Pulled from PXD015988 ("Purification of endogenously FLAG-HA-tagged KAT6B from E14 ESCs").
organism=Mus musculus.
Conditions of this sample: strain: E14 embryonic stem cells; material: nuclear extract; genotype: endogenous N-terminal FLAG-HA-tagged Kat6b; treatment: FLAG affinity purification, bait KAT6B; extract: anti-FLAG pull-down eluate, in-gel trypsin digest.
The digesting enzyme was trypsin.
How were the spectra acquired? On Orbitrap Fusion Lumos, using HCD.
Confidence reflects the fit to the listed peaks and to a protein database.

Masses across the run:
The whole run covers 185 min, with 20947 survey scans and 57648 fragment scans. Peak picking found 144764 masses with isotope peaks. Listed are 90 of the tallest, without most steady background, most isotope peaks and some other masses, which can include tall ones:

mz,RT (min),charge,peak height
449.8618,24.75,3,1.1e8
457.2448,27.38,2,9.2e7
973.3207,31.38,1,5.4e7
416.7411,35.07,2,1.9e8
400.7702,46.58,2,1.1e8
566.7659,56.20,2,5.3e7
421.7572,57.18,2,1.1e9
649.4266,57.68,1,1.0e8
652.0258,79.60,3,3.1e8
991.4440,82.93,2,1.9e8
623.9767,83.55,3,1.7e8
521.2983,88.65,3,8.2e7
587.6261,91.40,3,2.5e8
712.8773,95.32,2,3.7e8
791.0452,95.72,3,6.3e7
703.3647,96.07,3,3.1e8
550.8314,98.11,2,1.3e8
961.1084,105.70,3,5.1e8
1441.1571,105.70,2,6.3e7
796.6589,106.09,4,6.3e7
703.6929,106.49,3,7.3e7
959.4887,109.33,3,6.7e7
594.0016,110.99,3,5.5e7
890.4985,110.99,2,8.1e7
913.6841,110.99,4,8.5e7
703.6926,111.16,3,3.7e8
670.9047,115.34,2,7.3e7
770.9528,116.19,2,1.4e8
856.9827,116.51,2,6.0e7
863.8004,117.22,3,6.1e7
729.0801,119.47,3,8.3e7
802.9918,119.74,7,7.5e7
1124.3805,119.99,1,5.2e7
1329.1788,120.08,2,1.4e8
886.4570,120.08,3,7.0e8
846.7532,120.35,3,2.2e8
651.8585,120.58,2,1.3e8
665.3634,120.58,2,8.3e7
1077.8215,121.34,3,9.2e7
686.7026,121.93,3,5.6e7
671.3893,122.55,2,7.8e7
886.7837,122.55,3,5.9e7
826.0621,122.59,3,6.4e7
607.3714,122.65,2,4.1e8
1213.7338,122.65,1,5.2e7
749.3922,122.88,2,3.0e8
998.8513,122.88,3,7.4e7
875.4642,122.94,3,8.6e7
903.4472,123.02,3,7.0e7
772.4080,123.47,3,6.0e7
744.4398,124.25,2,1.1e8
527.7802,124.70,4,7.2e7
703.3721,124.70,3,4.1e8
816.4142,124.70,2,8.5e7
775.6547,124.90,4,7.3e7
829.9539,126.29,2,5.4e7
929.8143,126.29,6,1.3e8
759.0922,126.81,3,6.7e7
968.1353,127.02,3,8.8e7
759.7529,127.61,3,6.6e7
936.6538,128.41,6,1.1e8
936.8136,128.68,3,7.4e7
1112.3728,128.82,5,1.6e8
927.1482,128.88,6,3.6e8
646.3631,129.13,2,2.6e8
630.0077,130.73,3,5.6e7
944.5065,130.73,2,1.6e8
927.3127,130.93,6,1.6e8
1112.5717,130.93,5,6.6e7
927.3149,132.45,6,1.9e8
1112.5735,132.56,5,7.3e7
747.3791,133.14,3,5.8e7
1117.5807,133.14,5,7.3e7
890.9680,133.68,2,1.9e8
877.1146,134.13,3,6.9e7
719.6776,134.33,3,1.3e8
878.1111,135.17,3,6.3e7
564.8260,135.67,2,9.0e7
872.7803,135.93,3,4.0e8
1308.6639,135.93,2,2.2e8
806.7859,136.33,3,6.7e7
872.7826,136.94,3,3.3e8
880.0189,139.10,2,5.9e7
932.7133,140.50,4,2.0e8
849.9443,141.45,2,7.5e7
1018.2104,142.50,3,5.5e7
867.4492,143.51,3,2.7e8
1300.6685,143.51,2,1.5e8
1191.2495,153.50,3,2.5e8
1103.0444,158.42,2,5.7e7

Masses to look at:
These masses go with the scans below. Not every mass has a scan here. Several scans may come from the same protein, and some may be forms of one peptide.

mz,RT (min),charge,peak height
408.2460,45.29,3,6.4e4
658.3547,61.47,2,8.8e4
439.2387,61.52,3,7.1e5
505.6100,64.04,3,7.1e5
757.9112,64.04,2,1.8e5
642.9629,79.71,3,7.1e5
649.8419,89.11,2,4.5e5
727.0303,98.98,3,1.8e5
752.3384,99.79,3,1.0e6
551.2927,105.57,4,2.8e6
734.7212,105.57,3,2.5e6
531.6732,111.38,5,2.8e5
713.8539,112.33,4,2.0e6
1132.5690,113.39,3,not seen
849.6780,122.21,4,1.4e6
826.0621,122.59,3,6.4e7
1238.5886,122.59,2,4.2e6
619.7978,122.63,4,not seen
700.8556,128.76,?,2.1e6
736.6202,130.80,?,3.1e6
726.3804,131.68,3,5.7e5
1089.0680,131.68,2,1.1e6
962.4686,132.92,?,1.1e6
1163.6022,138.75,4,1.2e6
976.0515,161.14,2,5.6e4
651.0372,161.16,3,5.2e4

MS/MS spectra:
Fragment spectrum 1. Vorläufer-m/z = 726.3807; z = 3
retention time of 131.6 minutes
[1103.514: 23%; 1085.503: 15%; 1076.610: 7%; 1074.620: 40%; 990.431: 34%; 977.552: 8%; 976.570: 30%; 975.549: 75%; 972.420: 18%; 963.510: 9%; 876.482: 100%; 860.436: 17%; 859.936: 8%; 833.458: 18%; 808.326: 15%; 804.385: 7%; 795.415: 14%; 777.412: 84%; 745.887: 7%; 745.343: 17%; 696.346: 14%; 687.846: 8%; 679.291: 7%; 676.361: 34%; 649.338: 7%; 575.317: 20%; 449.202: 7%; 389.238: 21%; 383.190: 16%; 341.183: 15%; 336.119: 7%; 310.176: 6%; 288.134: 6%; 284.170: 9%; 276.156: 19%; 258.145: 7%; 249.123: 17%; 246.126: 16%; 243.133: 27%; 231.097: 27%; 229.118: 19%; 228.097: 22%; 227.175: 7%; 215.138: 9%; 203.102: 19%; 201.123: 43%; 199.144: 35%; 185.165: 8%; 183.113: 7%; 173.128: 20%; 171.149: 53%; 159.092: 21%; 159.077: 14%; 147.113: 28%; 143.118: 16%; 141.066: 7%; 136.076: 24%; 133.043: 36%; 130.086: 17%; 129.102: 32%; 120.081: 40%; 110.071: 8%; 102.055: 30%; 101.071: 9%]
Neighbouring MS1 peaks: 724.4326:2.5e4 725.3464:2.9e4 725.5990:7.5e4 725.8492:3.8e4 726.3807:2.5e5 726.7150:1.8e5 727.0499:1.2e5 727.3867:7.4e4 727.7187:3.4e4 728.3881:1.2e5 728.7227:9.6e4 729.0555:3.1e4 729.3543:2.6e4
Sequence: ASSLGSETAEGIVVVTTWIEK - 99%
Labelled peaks: 102.055 Imm-E, 129.102 y1-H2O, 130.086 y1-NH3, 141.066 b2-H2O, 147.113 y1, 159.077 b2, 159.092 Imm-W, 171.149 internal VV-CO, 173.128 internal SL-CO, 183.113 internal SL-H2O, 199.144 internal VV, 201.123 internal SL, 203.102 internal TT, 215.138 internal IE-CO, 228.097 b3-H2O, 231.097 internal ET, 243.133 internal IE, 258.145 y2-H2O, 276.156 y2, 288.134 internal TW, 341.183 b4-H2O, 389.238 y3, 575.317 y4, 676.361 y5, 777.412 y6, 876.482 y7, 972.420 b11-H2O, 975.549 y8, 990.431 b11, 1074.620 y9, 1085.503 b12-H2O, 1103.514 b12

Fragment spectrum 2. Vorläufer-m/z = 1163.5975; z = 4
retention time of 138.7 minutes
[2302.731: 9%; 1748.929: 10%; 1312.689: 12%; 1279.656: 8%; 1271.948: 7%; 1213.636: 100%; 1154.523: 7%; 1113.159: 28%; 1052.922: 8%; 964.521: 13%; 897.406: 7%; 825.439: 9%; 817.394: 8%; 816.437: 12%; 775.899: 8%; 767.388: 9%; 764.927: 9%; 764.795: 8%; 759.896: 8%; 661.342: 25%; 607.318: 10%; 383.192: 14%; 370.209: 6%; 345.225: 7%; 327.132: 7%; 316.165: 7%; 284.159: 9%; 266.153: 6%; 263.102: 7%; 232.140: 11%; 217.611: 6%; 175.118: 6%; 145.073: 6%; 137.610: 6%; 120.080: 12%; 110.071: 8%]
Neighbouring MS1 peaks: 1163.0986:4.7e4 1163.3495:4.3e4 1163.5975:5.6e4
Sequence: no peptide assigned

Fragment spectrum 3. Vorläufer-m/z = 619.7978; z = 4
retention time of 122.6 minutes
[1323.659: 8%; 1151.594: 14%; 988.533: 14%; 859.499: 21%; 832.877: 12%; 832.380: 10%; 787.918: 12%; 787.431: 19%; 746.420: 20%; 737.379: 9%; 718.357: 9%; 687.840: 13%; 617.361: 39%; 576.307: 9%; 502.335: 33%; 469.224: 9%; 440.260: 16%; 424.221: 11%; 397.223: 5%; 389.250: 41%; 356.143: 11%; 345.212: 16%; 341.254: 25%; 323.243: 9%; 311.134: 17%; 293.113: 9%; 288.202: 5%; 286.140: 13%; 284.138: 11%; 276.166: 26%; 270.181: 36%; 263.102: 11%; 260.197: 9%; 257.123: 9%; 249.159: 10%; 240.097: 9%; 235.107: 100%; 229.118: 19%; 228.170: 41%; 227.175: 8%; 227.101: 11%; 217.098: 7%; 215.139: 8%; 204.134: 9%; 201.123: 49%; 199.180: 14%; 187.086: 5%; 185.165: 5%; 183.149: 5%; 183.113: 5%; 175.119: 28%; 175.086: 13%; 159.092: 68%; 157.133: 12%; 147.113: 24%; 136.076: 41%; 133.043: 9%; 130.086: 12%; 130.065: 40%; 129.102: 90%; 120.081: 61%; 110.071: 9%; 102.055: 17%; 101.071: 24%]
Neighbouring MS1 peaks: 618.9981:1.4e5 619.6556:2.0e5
Sequence: DLGVTDVLC(cam)EAC(cam)DQLGWAKPTK - 90%
Labelled peaks: 101.071 Imm-Q, 102.055 Imm-E, 129.102 y1-H2O, 130.086 y1-NH3, 133.043 Imm-C(cam), 147.113 y1, 159.092 Imm-W, 201.123 a2, 229.118 b2, 286.140 b3, 345.212 y3, 687.840 y12 2+, 832.380 y14 2+, 832.877 y14 2+ isotope

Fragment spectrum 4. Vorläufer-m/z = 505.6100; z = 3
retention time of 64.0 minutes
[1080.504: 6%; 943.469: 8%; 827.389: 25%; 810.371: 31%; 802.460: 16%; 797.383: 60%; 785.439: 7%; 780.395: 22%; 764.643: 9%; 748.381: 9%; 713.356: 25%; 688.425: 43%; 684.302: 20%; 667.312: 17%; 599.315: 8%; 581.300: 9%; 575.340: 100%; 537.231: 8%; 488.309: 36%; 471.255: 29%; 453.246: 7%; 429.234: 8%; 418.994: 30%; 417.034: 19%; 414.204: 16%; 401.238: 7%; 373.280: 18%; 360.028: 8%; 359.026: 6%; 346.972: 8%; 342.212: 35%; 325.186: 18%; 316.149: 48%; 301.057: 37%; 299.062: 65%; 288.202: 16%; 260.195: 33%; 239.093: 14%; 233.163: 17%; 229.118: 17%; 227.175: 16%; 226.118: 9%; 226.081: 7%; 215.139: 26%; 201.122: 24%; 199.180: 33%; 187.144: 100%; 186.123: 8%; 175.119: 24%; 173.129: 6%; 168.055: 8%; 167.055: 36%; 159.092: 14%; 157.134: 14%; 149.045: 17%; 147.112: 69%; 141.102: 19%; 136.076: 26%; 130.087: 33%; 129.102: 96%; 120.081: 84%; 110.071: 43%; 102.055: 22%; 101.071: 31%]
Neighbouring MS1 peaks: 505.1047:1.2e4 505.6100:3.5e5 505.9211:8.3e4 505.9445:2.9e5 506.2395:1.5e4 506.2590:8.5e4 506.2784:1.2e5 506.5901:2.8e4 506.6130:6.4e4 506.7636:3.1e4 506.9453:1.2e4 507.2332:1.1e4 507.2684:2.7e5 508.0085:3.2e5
Sequence: KNVEQNNLSDLIK - 99%
Labelled peaks: 101.071 Imm-Q, 102.055 Imm-E, 129.102 y1-H2O, 130.087 y1-NH3, 147.112 y1, 187.144 y3 2+, 226.118 b2-NH3, 260.195 y2, 316.149 internal LSD, 325.186 b3-NH3, 342.212 b3, 373.280 y3, 414.204 b7 2+, 429.234 internal LSDL, 453.246 b4-H2O, 471.255 b4, 488.309 y4, 575.340 y5, 581.300 b5-H2O, 599.315 b5, 688.425 y6, 713.356 b6, 785.439 y7-NH3, 802.460 y7, 810.371 b7-NH3, 827.389 b7

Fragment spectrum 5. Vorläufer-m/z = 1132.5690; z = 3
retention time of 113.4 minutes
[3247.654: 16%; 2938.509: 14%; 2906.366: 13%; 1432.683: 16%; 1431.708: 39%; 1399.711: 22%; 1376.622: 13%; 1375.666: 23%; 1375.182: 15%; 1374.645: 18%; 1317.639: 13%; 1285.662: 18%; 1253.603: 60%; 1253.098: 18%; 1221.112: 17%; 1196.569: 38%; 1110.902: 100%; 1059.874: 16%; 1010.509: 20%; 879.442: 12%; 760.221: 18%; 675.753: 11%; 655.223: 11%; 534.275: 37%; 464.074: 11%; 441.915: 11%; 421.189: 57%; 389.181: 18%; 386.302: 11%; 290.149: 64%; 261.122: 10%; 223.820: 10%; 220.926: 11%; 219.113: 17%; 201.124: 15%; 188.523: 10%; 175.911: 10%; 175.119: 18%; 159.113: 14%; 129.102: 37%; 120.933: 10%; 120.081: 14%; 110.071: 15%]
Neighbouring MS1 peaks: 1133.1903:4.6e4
Sequence: AFAMIIDKLEEDINSSM(ox)TN(deam)STAASRPPVTLR - 40%; or AFAMIIDKLEEDIN(deam)SSM(ox)TNSTAASRPPVTLR - 30%
Labelled peaks (best match): 120.081 Imm-F, 175.119 y1, 219.113 b2, 290.149 b3, 421.189 b4, 534.275 b5, 1010.509 y19 2+, 1253.603 y23 2+, 1285.662 y24-CH4SO 2+, 1317.639 y24 2+, 1375.182 y25 2+, 1399.711 y26-CH4SO 2+, 1431.708 y26 2+

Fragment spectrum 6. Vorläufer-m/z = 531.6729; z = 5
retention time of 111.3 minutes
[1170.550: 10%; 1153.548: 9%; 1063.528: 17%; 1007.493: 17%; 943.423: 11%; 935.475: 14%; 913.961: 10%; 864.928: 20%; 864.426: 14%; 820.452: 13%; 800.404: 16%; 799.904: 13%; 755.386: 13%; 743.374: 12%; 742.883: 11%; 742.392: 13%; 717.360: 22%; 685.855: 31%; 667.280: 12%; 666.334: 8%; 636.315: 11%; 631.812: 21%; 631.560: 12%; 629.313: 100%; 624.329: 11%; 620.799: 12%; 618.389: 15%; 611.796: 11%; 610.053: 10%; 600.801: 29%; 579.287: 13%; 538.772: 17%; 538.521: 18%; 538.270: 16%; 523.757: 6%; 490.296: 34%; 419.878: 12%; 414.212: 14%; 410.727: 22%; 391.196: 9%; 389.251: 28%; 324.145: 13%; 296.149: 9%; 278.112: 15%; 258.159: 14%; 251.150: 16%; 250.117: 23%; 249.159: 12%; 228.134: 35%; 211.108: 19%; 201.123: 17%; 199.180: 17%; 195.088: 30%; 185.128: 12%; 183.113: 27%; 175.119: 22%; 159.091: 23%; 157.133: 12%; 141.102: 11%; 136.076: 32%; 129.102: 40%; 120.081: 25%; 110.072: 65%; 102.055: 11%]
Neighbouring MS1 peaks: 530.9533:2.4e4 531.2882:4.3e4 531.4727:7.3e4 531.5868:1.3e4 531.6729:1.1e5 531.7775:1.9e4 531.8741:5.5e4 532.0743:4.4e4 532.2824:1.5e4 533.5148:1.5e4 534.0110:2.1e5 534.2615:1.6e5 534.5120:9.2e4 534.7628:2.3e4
Sequence: LNYIHWVEDLIGHQDSDKTTLR isolated at M+1 - 99%
Labelled peaks: 102.055 Imm-E, 110.072 Imm-H, 136.076 Imm-Y, 159.091 Imm-W, 175.119 y1, 195.088 internal GH, 211.108 b2-NH3, 228.134 b2, 250.117 internal NY-CO, 251.150 internal IH, 278.112 internal NY, 296.149 internal HW-CO, 324.145 internal HW, 389.251 y3, 391.196 b3, 410.727 y7 2+, 414.212 b6 2+, 419.878 y11 3+, 490.296 y4, 523.757 y9-NH3 2+, 600.801 y10 2+, 618.389 y5, 620.799 y11-NH3 2+, 629.313 y11 2+, 685.855 y12 2+, 717.360 y18 3+, 742.392 y13 2+, 799.904 y14 2+, 800.404 y14 2+ isotope, 820.452 y7, 864.426 y15 2+, 864.928 y15 2+ isotope, 913.961 y16 2+, 935.475 y8, 1063.528 y9, 1170.550 b9

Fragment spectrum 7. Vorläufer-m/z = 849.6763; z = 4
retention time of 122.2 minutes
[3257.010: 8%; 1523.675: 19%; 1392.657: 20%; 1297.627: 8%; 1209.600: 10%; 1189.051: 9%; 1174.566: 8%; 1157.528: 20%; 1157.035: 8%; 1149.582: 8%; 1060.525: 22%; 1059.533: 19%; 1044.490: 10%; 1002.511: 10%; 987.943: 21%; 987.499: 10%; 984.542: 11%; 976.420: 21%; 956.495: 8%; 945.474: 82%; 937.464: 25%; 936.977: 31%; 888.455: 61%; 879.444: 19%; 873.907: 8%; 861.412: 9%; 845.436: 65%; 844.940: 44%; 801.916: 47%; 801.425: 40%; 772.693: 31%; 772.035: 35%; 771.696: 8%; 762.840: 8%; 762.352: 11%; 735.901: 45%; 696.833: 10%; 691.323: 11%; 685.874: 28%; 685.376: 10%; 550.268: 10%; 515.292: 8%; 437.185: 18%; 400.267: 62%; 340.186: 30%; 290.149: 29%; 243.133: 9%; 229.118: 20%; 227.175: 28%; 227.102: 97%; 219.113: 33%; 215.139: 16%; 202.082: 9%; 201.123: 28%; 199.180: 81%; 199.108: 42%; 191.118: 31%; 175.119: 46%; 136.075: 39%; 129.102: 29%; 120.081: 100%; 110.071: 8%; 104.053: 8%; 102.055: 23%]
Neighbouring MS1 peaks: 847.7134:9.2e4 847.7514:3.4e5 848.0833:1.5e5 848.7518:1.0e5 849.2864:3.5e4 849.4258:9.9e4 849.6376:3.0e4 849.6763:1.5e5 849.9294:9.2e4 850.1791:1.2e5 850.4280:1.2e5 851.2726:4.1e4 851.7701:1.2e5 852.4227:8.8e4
Sequence: AFAM(ox)IIDKLEEDINSSMTNSTAASRPPVTLR isolated at M+1 - 85%
Labelled peaks: 102.055 Imm-E, 104.053 Imm-M, 120.081 Imm-F, 175.119 y1, 191.118 a2, 199.180 internal II-CO, 201.123 internal VT, 202.082 internal NS, 215.139 internal TL, 219.113 b2, 227.175 internal II, 229.118 internal ID, 243.133 internal LE, 290.149 b3, 437.185 b4, 550.268 b5, 685.376 y13 2+, 685.874 y13 2+ isotope, 696.833 b12 2+, 735.901 y14 2+, 801.425 y15 2+, 844.940 y16 2+, 845.436 y16 2+ isotope, 879.444 y17-H2O 2+, 888.455 y17 2+, 936.977 y18-NH3 2+, 945.474 y18 2+, 1059.533 y20 2+, 1392.657 b12

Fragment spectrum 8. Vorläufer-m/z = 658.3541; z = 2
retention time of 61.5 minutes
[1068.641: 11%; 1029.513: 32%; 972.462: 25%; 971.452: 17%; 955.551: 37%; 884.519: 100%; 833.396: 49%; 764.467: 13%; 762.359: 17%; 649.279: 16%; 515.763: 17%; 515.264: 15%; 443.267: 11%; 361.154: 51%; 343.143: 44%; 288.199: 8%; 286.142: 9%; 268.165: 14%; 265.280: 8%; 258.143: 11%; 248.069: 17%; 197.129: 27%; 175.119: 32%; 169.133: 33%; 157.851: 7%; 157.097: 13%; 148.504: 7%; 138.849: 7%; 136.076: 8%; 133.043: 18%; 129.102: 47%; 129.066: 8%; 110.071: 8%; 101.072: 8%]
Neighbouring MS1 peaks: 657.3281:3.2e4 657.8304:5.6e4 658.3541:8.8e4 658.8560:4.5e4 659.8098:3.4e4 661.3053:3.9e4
Sequence: C(cam)SLAPLKEELR - 99%
Labelled peaks: 133.043 a1, 175.119 y1, 248.069 b2, 258.143 internal KE, 288.199 y2, 343.143 b3-H2O, 361.154 b3, 884.519 y7, 955.551 y8, 1068.641 y9

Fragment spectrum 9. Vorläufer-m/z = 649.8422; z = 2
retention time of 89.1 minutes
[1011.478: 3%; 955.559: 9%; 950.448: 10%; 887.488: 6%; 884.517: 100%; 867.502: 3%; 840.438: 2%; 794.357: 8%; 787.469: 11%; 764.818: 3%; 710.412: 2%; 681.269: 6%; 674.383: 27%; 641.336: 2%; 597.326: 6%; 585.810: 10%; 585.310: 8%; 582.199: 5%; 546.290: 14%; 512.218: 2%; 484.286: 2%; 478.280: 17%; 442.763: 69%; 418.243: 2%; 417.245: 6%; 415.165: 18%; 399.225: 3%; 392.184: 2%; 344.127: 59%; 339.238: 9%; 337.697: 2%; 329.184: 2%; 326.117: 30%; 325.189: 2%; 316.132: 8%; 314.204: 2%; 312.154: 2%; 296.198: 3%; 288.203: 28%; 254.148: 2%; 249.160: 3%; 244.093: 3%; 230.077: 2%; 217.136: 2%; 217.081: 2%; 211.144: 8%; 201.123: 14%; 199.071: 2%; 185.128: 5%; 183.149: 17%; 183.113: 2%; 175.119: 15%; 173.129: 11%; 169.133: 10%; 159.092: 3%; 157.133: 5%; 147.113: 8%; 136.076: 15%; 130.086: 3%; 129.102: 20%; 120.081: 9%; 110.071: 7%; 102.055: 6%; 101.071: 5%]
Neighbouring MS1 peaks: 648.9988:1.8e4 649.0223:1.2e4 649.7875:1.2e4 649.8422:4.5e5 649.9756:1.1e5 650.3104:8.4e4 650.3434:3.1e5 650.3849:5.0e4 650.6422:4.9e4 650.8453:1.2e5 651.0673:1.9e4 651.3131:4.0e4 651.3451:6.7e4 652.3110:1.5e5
Against scan 8, this peptide measures about 17.02 Da lighter. Shared peaks include that scan's y1, y2, y7 and y8. Moved by the same mass: scan 8's b3 to 344.127.
Sequence: C(pyrocam)SLAPLKEELR - 70%
Labelled peaks: 102.055 Imm-E, 157.133 internal LA-CO, 173.129 internal SL-CO, 175.119 y1, 183.113 internal SL-H2O, 183.149 internal PL-CO, 185.128 internal LA, 201.123 internal SL, 211.144 internal PL, 288.203 y2, 316.132 a3, 326.117 b3-H2O, 329.184 y5-NH3 2+, 337.697 y5 2+, 339.238 internal PLK, 344.127 b3, 415.165 b4, 417.245 y3, 442.763 y7 2+, 478.280 y8 2+, 512.218 b5, 546.290 y4, 597.326 internal PLKEE, 674.383 y5, 710.412 internal PLKEEL, 787.469 y6, 884.517 y7, 955.559 y8, 1011.478 b9

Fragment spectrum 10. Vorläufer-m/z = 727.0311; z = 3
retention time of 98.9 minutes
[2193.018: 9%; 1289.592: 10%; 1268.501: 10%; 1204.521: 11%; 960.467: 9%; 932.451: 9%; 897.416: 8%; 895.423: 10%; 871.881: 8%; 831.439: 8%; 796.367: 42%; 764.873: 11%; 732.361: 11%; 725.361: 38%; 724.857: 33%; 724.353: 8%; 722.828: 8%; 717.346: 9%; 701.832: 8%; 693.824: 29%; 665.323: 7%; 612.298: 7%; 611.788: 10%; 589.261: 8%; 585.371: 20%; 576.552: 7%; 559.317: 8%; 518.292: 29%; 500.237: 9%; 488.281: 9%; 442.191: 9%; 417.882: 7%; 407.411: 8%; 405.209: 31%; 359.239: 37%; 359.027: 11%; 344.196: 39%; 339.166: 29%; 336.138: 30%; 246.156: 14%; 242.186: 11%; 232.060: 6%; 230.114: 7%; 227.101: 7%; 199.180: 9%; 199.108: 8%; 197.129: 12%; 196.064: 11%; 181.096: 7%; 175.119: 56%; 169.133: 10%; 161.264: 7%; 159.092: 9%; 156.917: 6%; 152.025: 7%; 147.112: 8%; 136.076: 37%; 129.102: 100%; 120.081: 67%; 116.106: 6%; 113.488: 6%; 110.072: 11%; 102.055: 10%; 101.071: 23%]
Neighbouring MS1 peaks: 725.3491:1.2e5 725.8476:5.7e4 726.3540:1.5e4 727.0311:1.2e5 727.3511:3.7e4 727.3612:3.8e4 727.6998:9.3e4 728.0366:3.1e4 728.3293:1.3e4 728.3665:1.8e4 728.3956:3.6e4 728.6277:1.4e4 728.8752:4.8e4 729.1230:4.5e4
Sequence: KLPVFPTQDEEVMM(ox)LTER - 85%
Labelled peaks: 101.071 Imm-Q, 102.055 Imm-E, 120.081 Imm-F, 175.119 y1, 242.186 b2, 344.196 internal PVF, 405.209 y3, 442.191 internal PTQD, 518.292 y4, 585.371 b5, 665.323 y5, 796.367 y6, 831.439 y7-CH4SO, 895.423 y7

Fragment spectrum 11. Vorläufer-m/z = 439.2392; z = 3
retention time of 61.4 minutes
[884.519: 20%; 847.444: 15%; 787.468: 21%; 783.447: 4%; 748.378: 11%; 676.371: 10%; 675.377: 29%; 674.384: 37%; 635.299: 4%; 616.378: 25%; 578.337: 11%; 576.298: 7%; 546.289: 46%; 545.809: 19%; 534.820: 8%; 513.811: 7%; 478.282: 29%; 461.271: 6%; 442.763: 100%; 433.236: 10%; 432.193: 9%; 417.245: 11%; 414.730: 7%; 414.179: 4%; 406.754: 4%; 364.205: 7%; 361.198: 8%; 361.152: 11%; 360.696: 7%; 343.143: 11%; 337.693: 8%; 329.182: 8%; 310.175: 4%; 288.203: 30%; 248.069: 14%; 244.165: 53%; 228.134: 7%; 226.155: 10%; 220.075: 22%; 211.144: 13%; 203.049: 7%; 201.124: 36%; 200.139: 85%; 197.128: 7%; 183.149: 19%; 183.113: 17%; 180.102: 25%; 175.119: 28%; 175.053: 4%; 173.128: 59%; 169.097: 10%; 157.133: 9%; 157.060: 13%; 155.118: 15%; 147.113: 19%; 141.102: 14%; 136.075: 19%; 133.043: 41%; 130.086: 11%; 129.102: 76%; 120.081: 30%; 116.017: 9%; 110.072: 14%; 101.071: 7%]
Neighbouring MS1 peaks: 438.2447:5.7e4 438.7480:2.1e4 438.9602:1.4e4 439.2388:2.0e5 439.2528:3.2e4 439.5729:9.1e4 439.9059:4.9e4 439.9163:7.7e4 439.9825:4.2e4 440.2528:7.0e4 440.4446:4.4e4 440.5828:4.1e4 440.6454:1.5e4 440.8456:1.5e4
Same neutral mass as scan 8, at another charge and at about the same time. The peaks in common include that scan's b2, b3, y1, y2 and y7.
Sequence: C(cam)SLAPLKEELR - 99%
Labelled peaks: 133.043 a1, 175.119 y1, 220.075 a2, 248.069 b2, 288.203 y2, 329.182 y5-NH3 2+, 337.693 y5 2+, 343.143 b3-H2O, 361.152 b3, 414.179 b4-H2O, 417.245 y3, 432.193 b4, 433.236 parent-H2O 3+, 442.763 y7 2+, 478.282 y8 2+, 534.820 y9 2+, 546.289 y4, 578.337 y10 2+, 674.384 y5, 787.468 y6, 884.519 y7

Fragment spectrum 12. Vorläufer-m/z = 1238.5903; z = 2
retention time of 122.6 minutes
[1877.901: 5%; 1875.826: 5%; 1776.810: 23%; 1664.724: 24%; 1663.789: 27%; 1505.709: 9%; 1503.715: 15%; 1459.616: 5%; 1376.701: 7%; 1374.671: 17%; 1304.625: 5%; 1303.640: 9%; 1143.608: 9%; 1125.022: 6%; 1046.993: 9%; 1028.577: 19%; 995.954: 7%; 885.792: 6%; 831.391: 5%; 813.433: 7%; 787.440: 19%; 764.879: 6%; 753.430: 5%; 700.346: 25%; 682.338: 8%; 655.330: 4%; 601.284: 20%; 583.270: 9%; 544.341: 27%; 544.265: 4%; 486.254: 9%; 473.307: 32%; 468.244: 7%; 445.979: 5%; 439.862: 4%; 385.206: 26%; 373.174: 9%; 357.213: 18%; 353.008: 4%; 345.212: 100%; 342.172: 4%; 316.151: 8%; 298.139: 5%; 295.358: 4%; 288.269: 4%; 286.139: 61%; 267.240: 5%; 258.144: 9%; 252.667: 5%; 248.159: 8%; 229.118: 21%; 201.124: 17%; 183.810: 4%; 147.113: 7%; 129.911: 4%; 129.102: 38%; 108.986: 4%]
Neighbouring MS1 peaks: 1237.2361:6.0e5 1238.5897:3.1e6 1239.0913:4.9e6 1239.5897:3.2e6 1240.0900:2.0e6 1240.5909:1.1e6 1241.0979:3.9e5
Same neutral mass as scan 3, at another charge and at about the same time. Shared peaks include scan 3's b2, b3, y1 and y3.
Sequence: DLGVTDVLC(cam)EAC(cam)DQLGWAKPTK - 99%
Labelled peaks: 129.102 y1-H2O, 147.113 y1, 201.124 a2, 229.118 b2, 248.159 y2, 258.144 a3, 286.139 b3, 298.139 internal VTD-H2O, 316.151 internal VTD, 345.212 y3, 357.213 a4, 385.206 b4, 468.244 b5-H2O, 473.307 y4, 486.254 b5, 544.341 y5, 583.270 b6-H2O, 601.284 b6, 682.338 b7-H2O, 700.346 b7, 787.440 y7, 813.433 b8, 995.954 y17 2+, 1028.577 y9, 1143.608 y10, 1303.640 y11, 1374.671 y12, 1503.715 y13, 1776.810 y15

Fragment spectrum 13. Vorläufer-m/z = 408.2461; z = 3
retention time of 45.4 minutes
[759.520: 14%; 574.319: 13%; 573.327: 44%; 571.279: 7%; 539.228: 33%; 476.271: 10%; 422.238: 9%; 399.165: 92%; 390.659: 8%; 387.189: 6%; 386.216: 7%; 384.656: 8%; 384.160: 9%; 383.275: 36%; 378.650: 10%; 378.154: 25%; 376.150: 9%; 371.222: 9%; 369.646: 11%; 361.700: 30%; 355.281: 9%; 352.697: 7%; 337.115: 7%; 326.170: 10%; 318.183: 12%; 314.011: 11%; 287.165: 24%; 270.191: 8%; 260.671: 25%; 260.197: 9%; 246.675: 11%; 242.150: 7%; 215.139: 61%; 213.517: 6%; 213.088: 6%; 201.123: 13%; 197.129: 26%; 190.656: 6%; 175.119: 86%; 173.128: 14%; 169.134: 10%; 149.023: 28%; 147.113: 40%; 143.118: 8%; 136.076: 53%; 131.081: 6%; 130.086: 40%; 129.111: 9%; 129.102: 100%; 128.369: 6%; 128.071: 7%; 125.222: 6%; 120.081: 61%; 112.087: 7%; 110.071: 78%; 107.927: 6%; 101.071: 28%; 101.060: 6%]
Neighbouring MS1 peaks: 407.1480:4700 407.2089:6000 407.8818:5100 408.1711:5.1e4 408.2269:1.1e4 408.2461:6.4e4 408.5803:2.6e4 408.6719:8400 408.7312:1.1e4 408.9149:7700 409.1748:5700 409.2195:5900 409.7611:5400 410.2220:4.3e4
Sequence: RIIHDSLQLK - 99%
Labelled peaks: 101.071 Imm-Q, 110.071 Imm-H, 112.087 Imm-R-NH3, 129.102 y1-H2O, 130.086 y1-NH3, 147.113 y1, 260.197 y2, 260.671 b4 2+, 270.191 b2, 318.183 b5 2+, 352.697 b6-H2O 2+, 355.281 a3, 361.700 b6 2+, 371.222 y3-NH3, 383.275 b3

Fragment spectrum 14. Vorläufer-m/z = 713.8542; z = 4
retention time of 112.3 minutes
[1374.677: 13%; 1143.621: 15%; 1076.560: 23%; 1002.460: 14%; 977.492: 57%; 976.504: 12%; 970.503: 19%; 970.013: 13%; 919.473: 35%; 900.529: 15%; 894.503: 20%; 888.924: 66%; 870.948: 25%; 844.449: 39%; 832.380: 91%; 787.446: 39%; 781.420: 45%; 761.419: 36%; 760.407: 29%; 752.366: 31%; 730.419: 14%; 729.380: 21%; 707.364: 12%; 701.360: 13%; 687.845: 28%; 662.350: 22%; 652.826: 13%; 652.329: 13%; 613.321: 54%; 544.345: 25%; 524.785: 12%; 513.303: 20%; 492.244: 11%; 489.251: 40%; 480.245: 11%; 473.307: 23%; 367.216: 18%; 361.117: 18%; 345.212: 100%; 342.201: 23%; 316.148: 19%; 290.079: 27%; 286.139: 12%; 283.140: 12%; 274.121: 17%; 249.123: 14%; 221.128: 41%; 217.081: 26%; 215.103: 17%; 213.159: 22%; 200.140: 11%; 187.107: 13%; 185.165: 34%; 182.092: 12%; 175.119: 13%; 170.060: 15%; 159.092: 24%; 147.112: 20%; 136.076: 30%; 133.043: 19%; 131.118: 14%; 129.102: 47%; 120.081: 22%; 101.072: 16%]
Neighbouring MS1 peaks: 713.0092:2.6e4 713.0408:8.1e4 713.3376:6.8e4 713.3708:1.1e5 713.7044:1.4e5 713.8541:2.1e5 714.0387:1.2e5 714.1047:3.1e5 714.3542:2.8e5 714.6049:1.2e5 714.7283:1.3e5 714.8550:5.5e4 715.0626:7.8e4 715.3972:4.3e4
Relative to scan 12, this peptide measures about 376.22 Da heavier. Shared peaks include scan 12's y1, y3, y4, y5, y7, y10 and y12. Moved by the same mass: that scan's b3 to 662.350 (b6 here), b4 to 761.419 (b7 here), b6 to 977.492 (b9 here), b7 to 1076.560 (b10 here).
Sequence: TFKDLGVTDVLC(cam)EAC(cam)DQLGWAKPTK - 99%
Labelled peaks: 101.072 Imm-Q, 120.081 Imm-F, 129.102 y1-H2O, 133.043 Imm-C(cam), 147.112 y1, 159.092 Imm-W, 185.165 internal VL-CO, 187.107 internal DV-CO, 200.140 internal AK, 213.159 internal VL, 215.103 internal DV, 217.081 internal TD, 221.128 a2, 249.123 b2, 274.121 internal LC(cam), 286.139 internal DLG, 290.079 internal C(cam)E, 316.148 internal VTD, 345.212 y3, 361.117 internal C(cam)EA, 473.307 y4, 480.245 b9-H2O 2+, 489.251 b9 2+, 492.244 b4, 544.345 y5, 652.329 y11 2+, 652.826 y11 2+ isotope, 662.350 b6, 687.845 y12 2+, 730.419 y6, 752.366 y13 2+, 761.419 b7, 787.446 y7, 832.380 y14 2+, 844.449 b8-H2O, 888.924 y15 2+, 900.529 y8, 977.492 b9, 1076.560 b10, 1143.621 y10, 1374.677 y12

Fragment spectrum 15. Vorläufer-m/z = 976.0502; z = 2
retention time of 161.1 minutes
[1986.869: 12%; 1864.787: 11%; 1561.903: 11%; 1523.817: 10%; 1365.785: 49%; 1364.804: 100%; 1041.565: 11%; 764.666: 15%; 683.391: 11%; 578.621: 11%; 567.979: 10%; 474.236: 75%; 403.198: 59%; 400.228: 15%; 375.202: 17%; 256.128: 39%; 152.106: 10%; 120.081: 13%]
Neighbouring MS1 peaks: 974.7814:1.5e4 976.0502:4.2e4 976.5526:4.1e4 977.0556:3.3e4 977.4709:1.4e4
Sequence: (+26)-TGAFALPILNALLETPQR - 40%
Labelled peaks: 120.081 Imm-F, 256.128 b3, 375.202 a4, 400.228 y3, 403.198 b4, 474.236 b5, 1041.565 y9, 1364.804 y12

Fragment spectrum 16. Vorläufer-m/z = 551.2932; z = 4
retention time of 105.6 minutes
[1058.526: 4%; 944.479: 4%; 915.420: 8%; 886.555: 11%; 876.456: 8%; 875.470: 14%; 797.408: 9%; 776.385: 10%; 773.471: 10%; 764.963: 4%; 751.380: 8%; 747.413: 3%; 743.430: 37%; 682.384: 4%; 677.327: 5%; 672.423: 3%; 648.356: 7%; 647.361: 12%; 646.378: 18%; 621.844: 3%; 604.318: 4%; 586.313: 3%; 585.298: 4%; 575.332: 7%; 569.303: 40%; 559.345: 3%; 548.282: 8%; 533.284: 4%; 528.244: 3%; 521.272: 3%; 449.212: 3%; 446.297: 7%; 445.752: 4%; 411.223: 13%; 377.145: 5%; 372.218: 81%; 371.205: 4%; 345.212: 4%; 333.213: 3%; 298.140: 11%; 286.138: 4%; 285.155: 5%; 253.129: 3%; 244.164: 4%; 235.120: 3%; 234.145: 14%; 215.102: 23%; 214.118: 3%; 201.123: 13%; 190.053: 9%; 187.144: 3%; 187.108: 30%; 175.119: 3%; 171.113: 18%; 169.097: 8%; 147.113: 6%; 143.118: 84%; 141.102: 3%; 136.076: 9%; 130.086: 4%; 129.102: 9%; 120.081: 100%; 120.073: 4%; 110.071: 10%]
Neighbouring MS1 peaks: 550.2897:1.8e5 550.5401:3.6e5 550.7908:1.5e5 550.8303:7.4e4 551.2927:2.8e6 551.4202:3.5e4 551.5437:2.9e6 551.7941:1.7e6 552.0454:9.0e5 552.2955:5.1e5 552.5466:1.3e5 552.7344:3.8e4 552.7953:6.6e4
Sequence: GLDIPHVDVVVNFDIPTHSK - 99%
Labelled peaks: 110.071 Imm-H, 120.081 Imm-F, 129.102 y1-H2O, 130.086 y1-NH3, 143.118 a2, 147.113 y1, 171.113 b2, 214.118 internal VN, 234.145 y2, 235.120 internal PH, 285.155 y5 2+, 286.138 b3, 371.205 y3, 377.145 internal NFD, 449.212 internal PHVD, 548.282 internal PHVDV, 569.303 y5, 682.384 y6, 797.408 y7, 944.479 y8, 1058.526 y9
Further peaks fit a co-eluting peptide: DVLTITLTPK (2+), giving 215.102 b2, 244.164 y2, 345.212 y3, 559.345 y5, 672.423 y6, 773.471 y7, 886.555 y8

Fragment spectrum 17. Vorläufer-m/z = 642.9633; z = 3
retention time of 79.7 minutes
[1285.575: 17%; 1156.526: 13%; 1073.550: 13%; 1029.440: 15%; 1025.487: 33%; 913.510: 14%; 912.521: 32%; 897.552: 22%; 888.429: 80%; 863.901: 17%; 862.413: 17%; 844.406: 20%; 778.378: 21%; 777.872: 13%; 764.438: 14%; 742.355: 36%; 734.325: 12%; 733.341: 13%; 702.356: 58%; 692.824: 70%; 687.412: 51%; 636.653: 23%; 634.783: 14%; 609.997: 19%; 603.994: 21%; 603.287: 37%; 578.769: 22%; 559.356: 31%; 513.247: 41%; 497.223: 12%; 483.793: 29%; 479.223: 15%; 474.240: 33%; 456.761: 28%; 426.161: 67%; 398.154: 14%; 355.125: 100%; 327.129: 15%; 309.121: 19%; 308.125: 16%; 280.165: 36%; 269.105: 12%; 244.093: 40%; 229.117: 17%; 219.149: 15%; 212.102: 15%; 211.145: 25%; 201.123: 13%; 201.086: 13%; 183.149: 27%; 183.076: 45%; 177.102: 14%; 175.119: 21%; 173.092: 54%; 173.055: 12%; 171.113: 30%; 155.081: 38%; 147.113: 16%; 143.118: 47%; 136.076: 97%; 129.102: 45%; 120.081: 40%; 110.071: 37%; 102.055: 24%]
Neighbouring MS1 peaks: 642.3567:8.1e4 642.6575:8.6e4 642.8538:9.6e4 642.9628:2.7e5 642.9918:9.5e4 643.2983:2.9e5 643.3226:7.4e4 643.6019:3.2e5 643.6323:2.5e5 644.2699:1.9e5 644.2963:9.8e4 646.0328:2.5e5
Sequence: EAGDAVVEMHWVEGQNR - 99%
Labelled peaks: 102.055 a1, 110.071 Imm-H, 143.118 internal AV-CO, 171.113 internal AV, 173.055 internal GD, 173.092 a2, 175.119 y1, 183.076 b2-H2O, 201.086 b2, 201.123 internal VE-CO, 229.117 internal VE, 244.093 internal AGD, 269.105 internal MH, 355.125 b4-H2O, 426.161 b5-H2O, 474.240 y4, 513.247 y8 2+, 578.769 y9 2+, 603.287 y5, 634.783 y10-NH3 2+, 692.824 y11 2+, 702.356 y6, 733.341 y12-H2O 2+, 742.355 y12 2+, 777.872 y13 2+, 778.378 y13 2+ isotope, 863.901 y15 2+, 888.429 y7, 1025.487 y8, 1156.526 y9, 1285.575 y10

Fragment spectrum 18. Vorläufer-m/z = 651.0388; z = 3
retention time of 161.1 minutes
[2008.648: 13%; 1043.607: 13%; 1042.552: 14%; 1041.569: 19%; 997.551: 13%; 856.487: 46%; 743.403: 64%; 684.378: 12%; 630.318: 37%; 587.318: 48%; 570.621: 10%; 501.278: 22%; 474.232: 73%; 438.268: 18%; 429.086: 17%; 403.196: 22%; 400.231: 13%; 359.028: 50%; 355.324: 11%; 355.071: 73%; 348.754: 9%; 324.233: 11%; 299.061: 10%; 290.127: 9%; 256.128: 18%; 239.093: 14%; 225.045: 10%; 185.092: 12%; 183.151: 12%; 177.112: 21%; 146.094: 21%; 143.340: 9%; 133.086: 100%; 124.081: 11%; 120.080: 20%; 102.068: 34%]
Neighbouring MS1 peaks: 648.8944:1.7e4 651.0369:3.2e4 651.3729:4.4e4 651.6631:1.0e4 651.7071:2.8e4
Sequence: (+26)-TGAFALPILNALLETPQR - 90%
Labelled peaks: 120.080 Imm-F, 185.092 b2, 256.128 b3, 400.231 y3, 403.196 b4, 438.268 internal PILN, 474.232 b5, 501.278 y4, 587.318 b6, 630.318 y5, 684.378 b7, 743.403 y6, 856.487 y7, 1041.569 y9

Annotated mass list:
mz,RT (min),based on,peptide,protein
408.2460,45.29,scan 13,RIIHDSLQLK,Mettl16
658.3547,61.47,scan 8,C(cam)SLAPLKEELR,Mettl16
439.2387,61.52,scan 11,C(cam)SLAPLKEELR,Mettl16
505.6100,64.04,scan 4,KNVEQNNLSDLIK,Mettl16
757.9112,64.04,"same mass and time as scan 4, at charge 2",KNVEQNNLSDLIK,Mettl16
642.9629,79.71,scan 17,EAGDAVVEMHWVEGQNR,Mettl16
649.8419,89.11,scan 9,C(pyrocam)SLAPLKEELR (uncertain),"Mettl16, if the peptide is right"
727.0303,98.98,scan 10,KLPVFPTQDEEVMM(ox)LTER,Ddx47
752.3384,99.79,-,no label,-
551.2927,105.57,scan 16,GLDIPHVDVVVNFDIPTHSK,Ddx47
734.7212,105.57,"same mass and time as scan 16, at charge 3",GLDIPHVDVVVNFDIPTHSK,Ddx47
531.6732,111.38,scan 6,LNYIHWVEDLIGHQDSDKTTLR isolated at M+1,Mettl16
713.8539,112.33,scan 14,TFKDLGVTDVLC(cam)EAC(cam)DQLGWAKPTK,Ddx47
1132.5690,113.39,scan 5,AFAMIIDKLEEDINSSM(ox)TN(deam)STAASRPPVTLR (only a guess),"Pcbp1, if the peptide is right"
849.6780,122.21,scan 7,AFAM(ox)IIDKLEEDINSSMTNSTAASRPPVTLR isolated at M+1,Pcbp1
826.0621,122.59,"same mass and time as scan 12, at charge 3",DLGVTDVLC(cam)EAC(cam)DQLGWAKPTK,Ddx47
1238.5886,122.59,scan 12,DLGVTDVLC(cam)EAC(cam)DQLGWAKPTK,Ddx47
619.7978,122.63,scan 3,DLGVTDVLC(cam)EAC(cam)DQLGWAKPTK,Ddx47
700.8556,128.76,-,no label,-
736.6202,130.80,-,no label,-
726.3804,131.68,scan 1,ASSLGSETAEGIVVVTTWIEK,Mettl16
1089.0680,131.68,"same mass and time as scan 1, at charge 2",ASSLGSETAEGIVVVTTWIEK,Mettl16
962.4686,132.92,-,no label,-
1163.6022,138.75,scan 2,no label,-
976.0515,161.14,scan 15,(+26)-TGAFALPILNALLETPQR (only a guess),"Ddx47, if the peptide is right"
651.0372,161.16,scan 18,(+26)-TGAFALPILNALLETPQR,Ddx47

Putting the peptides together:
- Scans 1, 4, 6, 8, 11, 13 and 17: 6 peptides of RNA N(6)-adenosine-methyltransferase METTL16 (Mettl16, Q9CQG2). These scans cover residues 83-104, 144-156, 230-239, 253-263, 328-348 and 517-533 of its 553 residues. Scan 9 may belong here too.
- Scans 3, 10, 12, 14, 16 and 18: 5 peptides of Probable ATP-dependent RNA helicase DDX47 (Ddx47, Q9CWX9). These scans cover residues 25-49, 75-92, 326-345 and 385-402 of its 455 residues. Scan 15 may belong here too.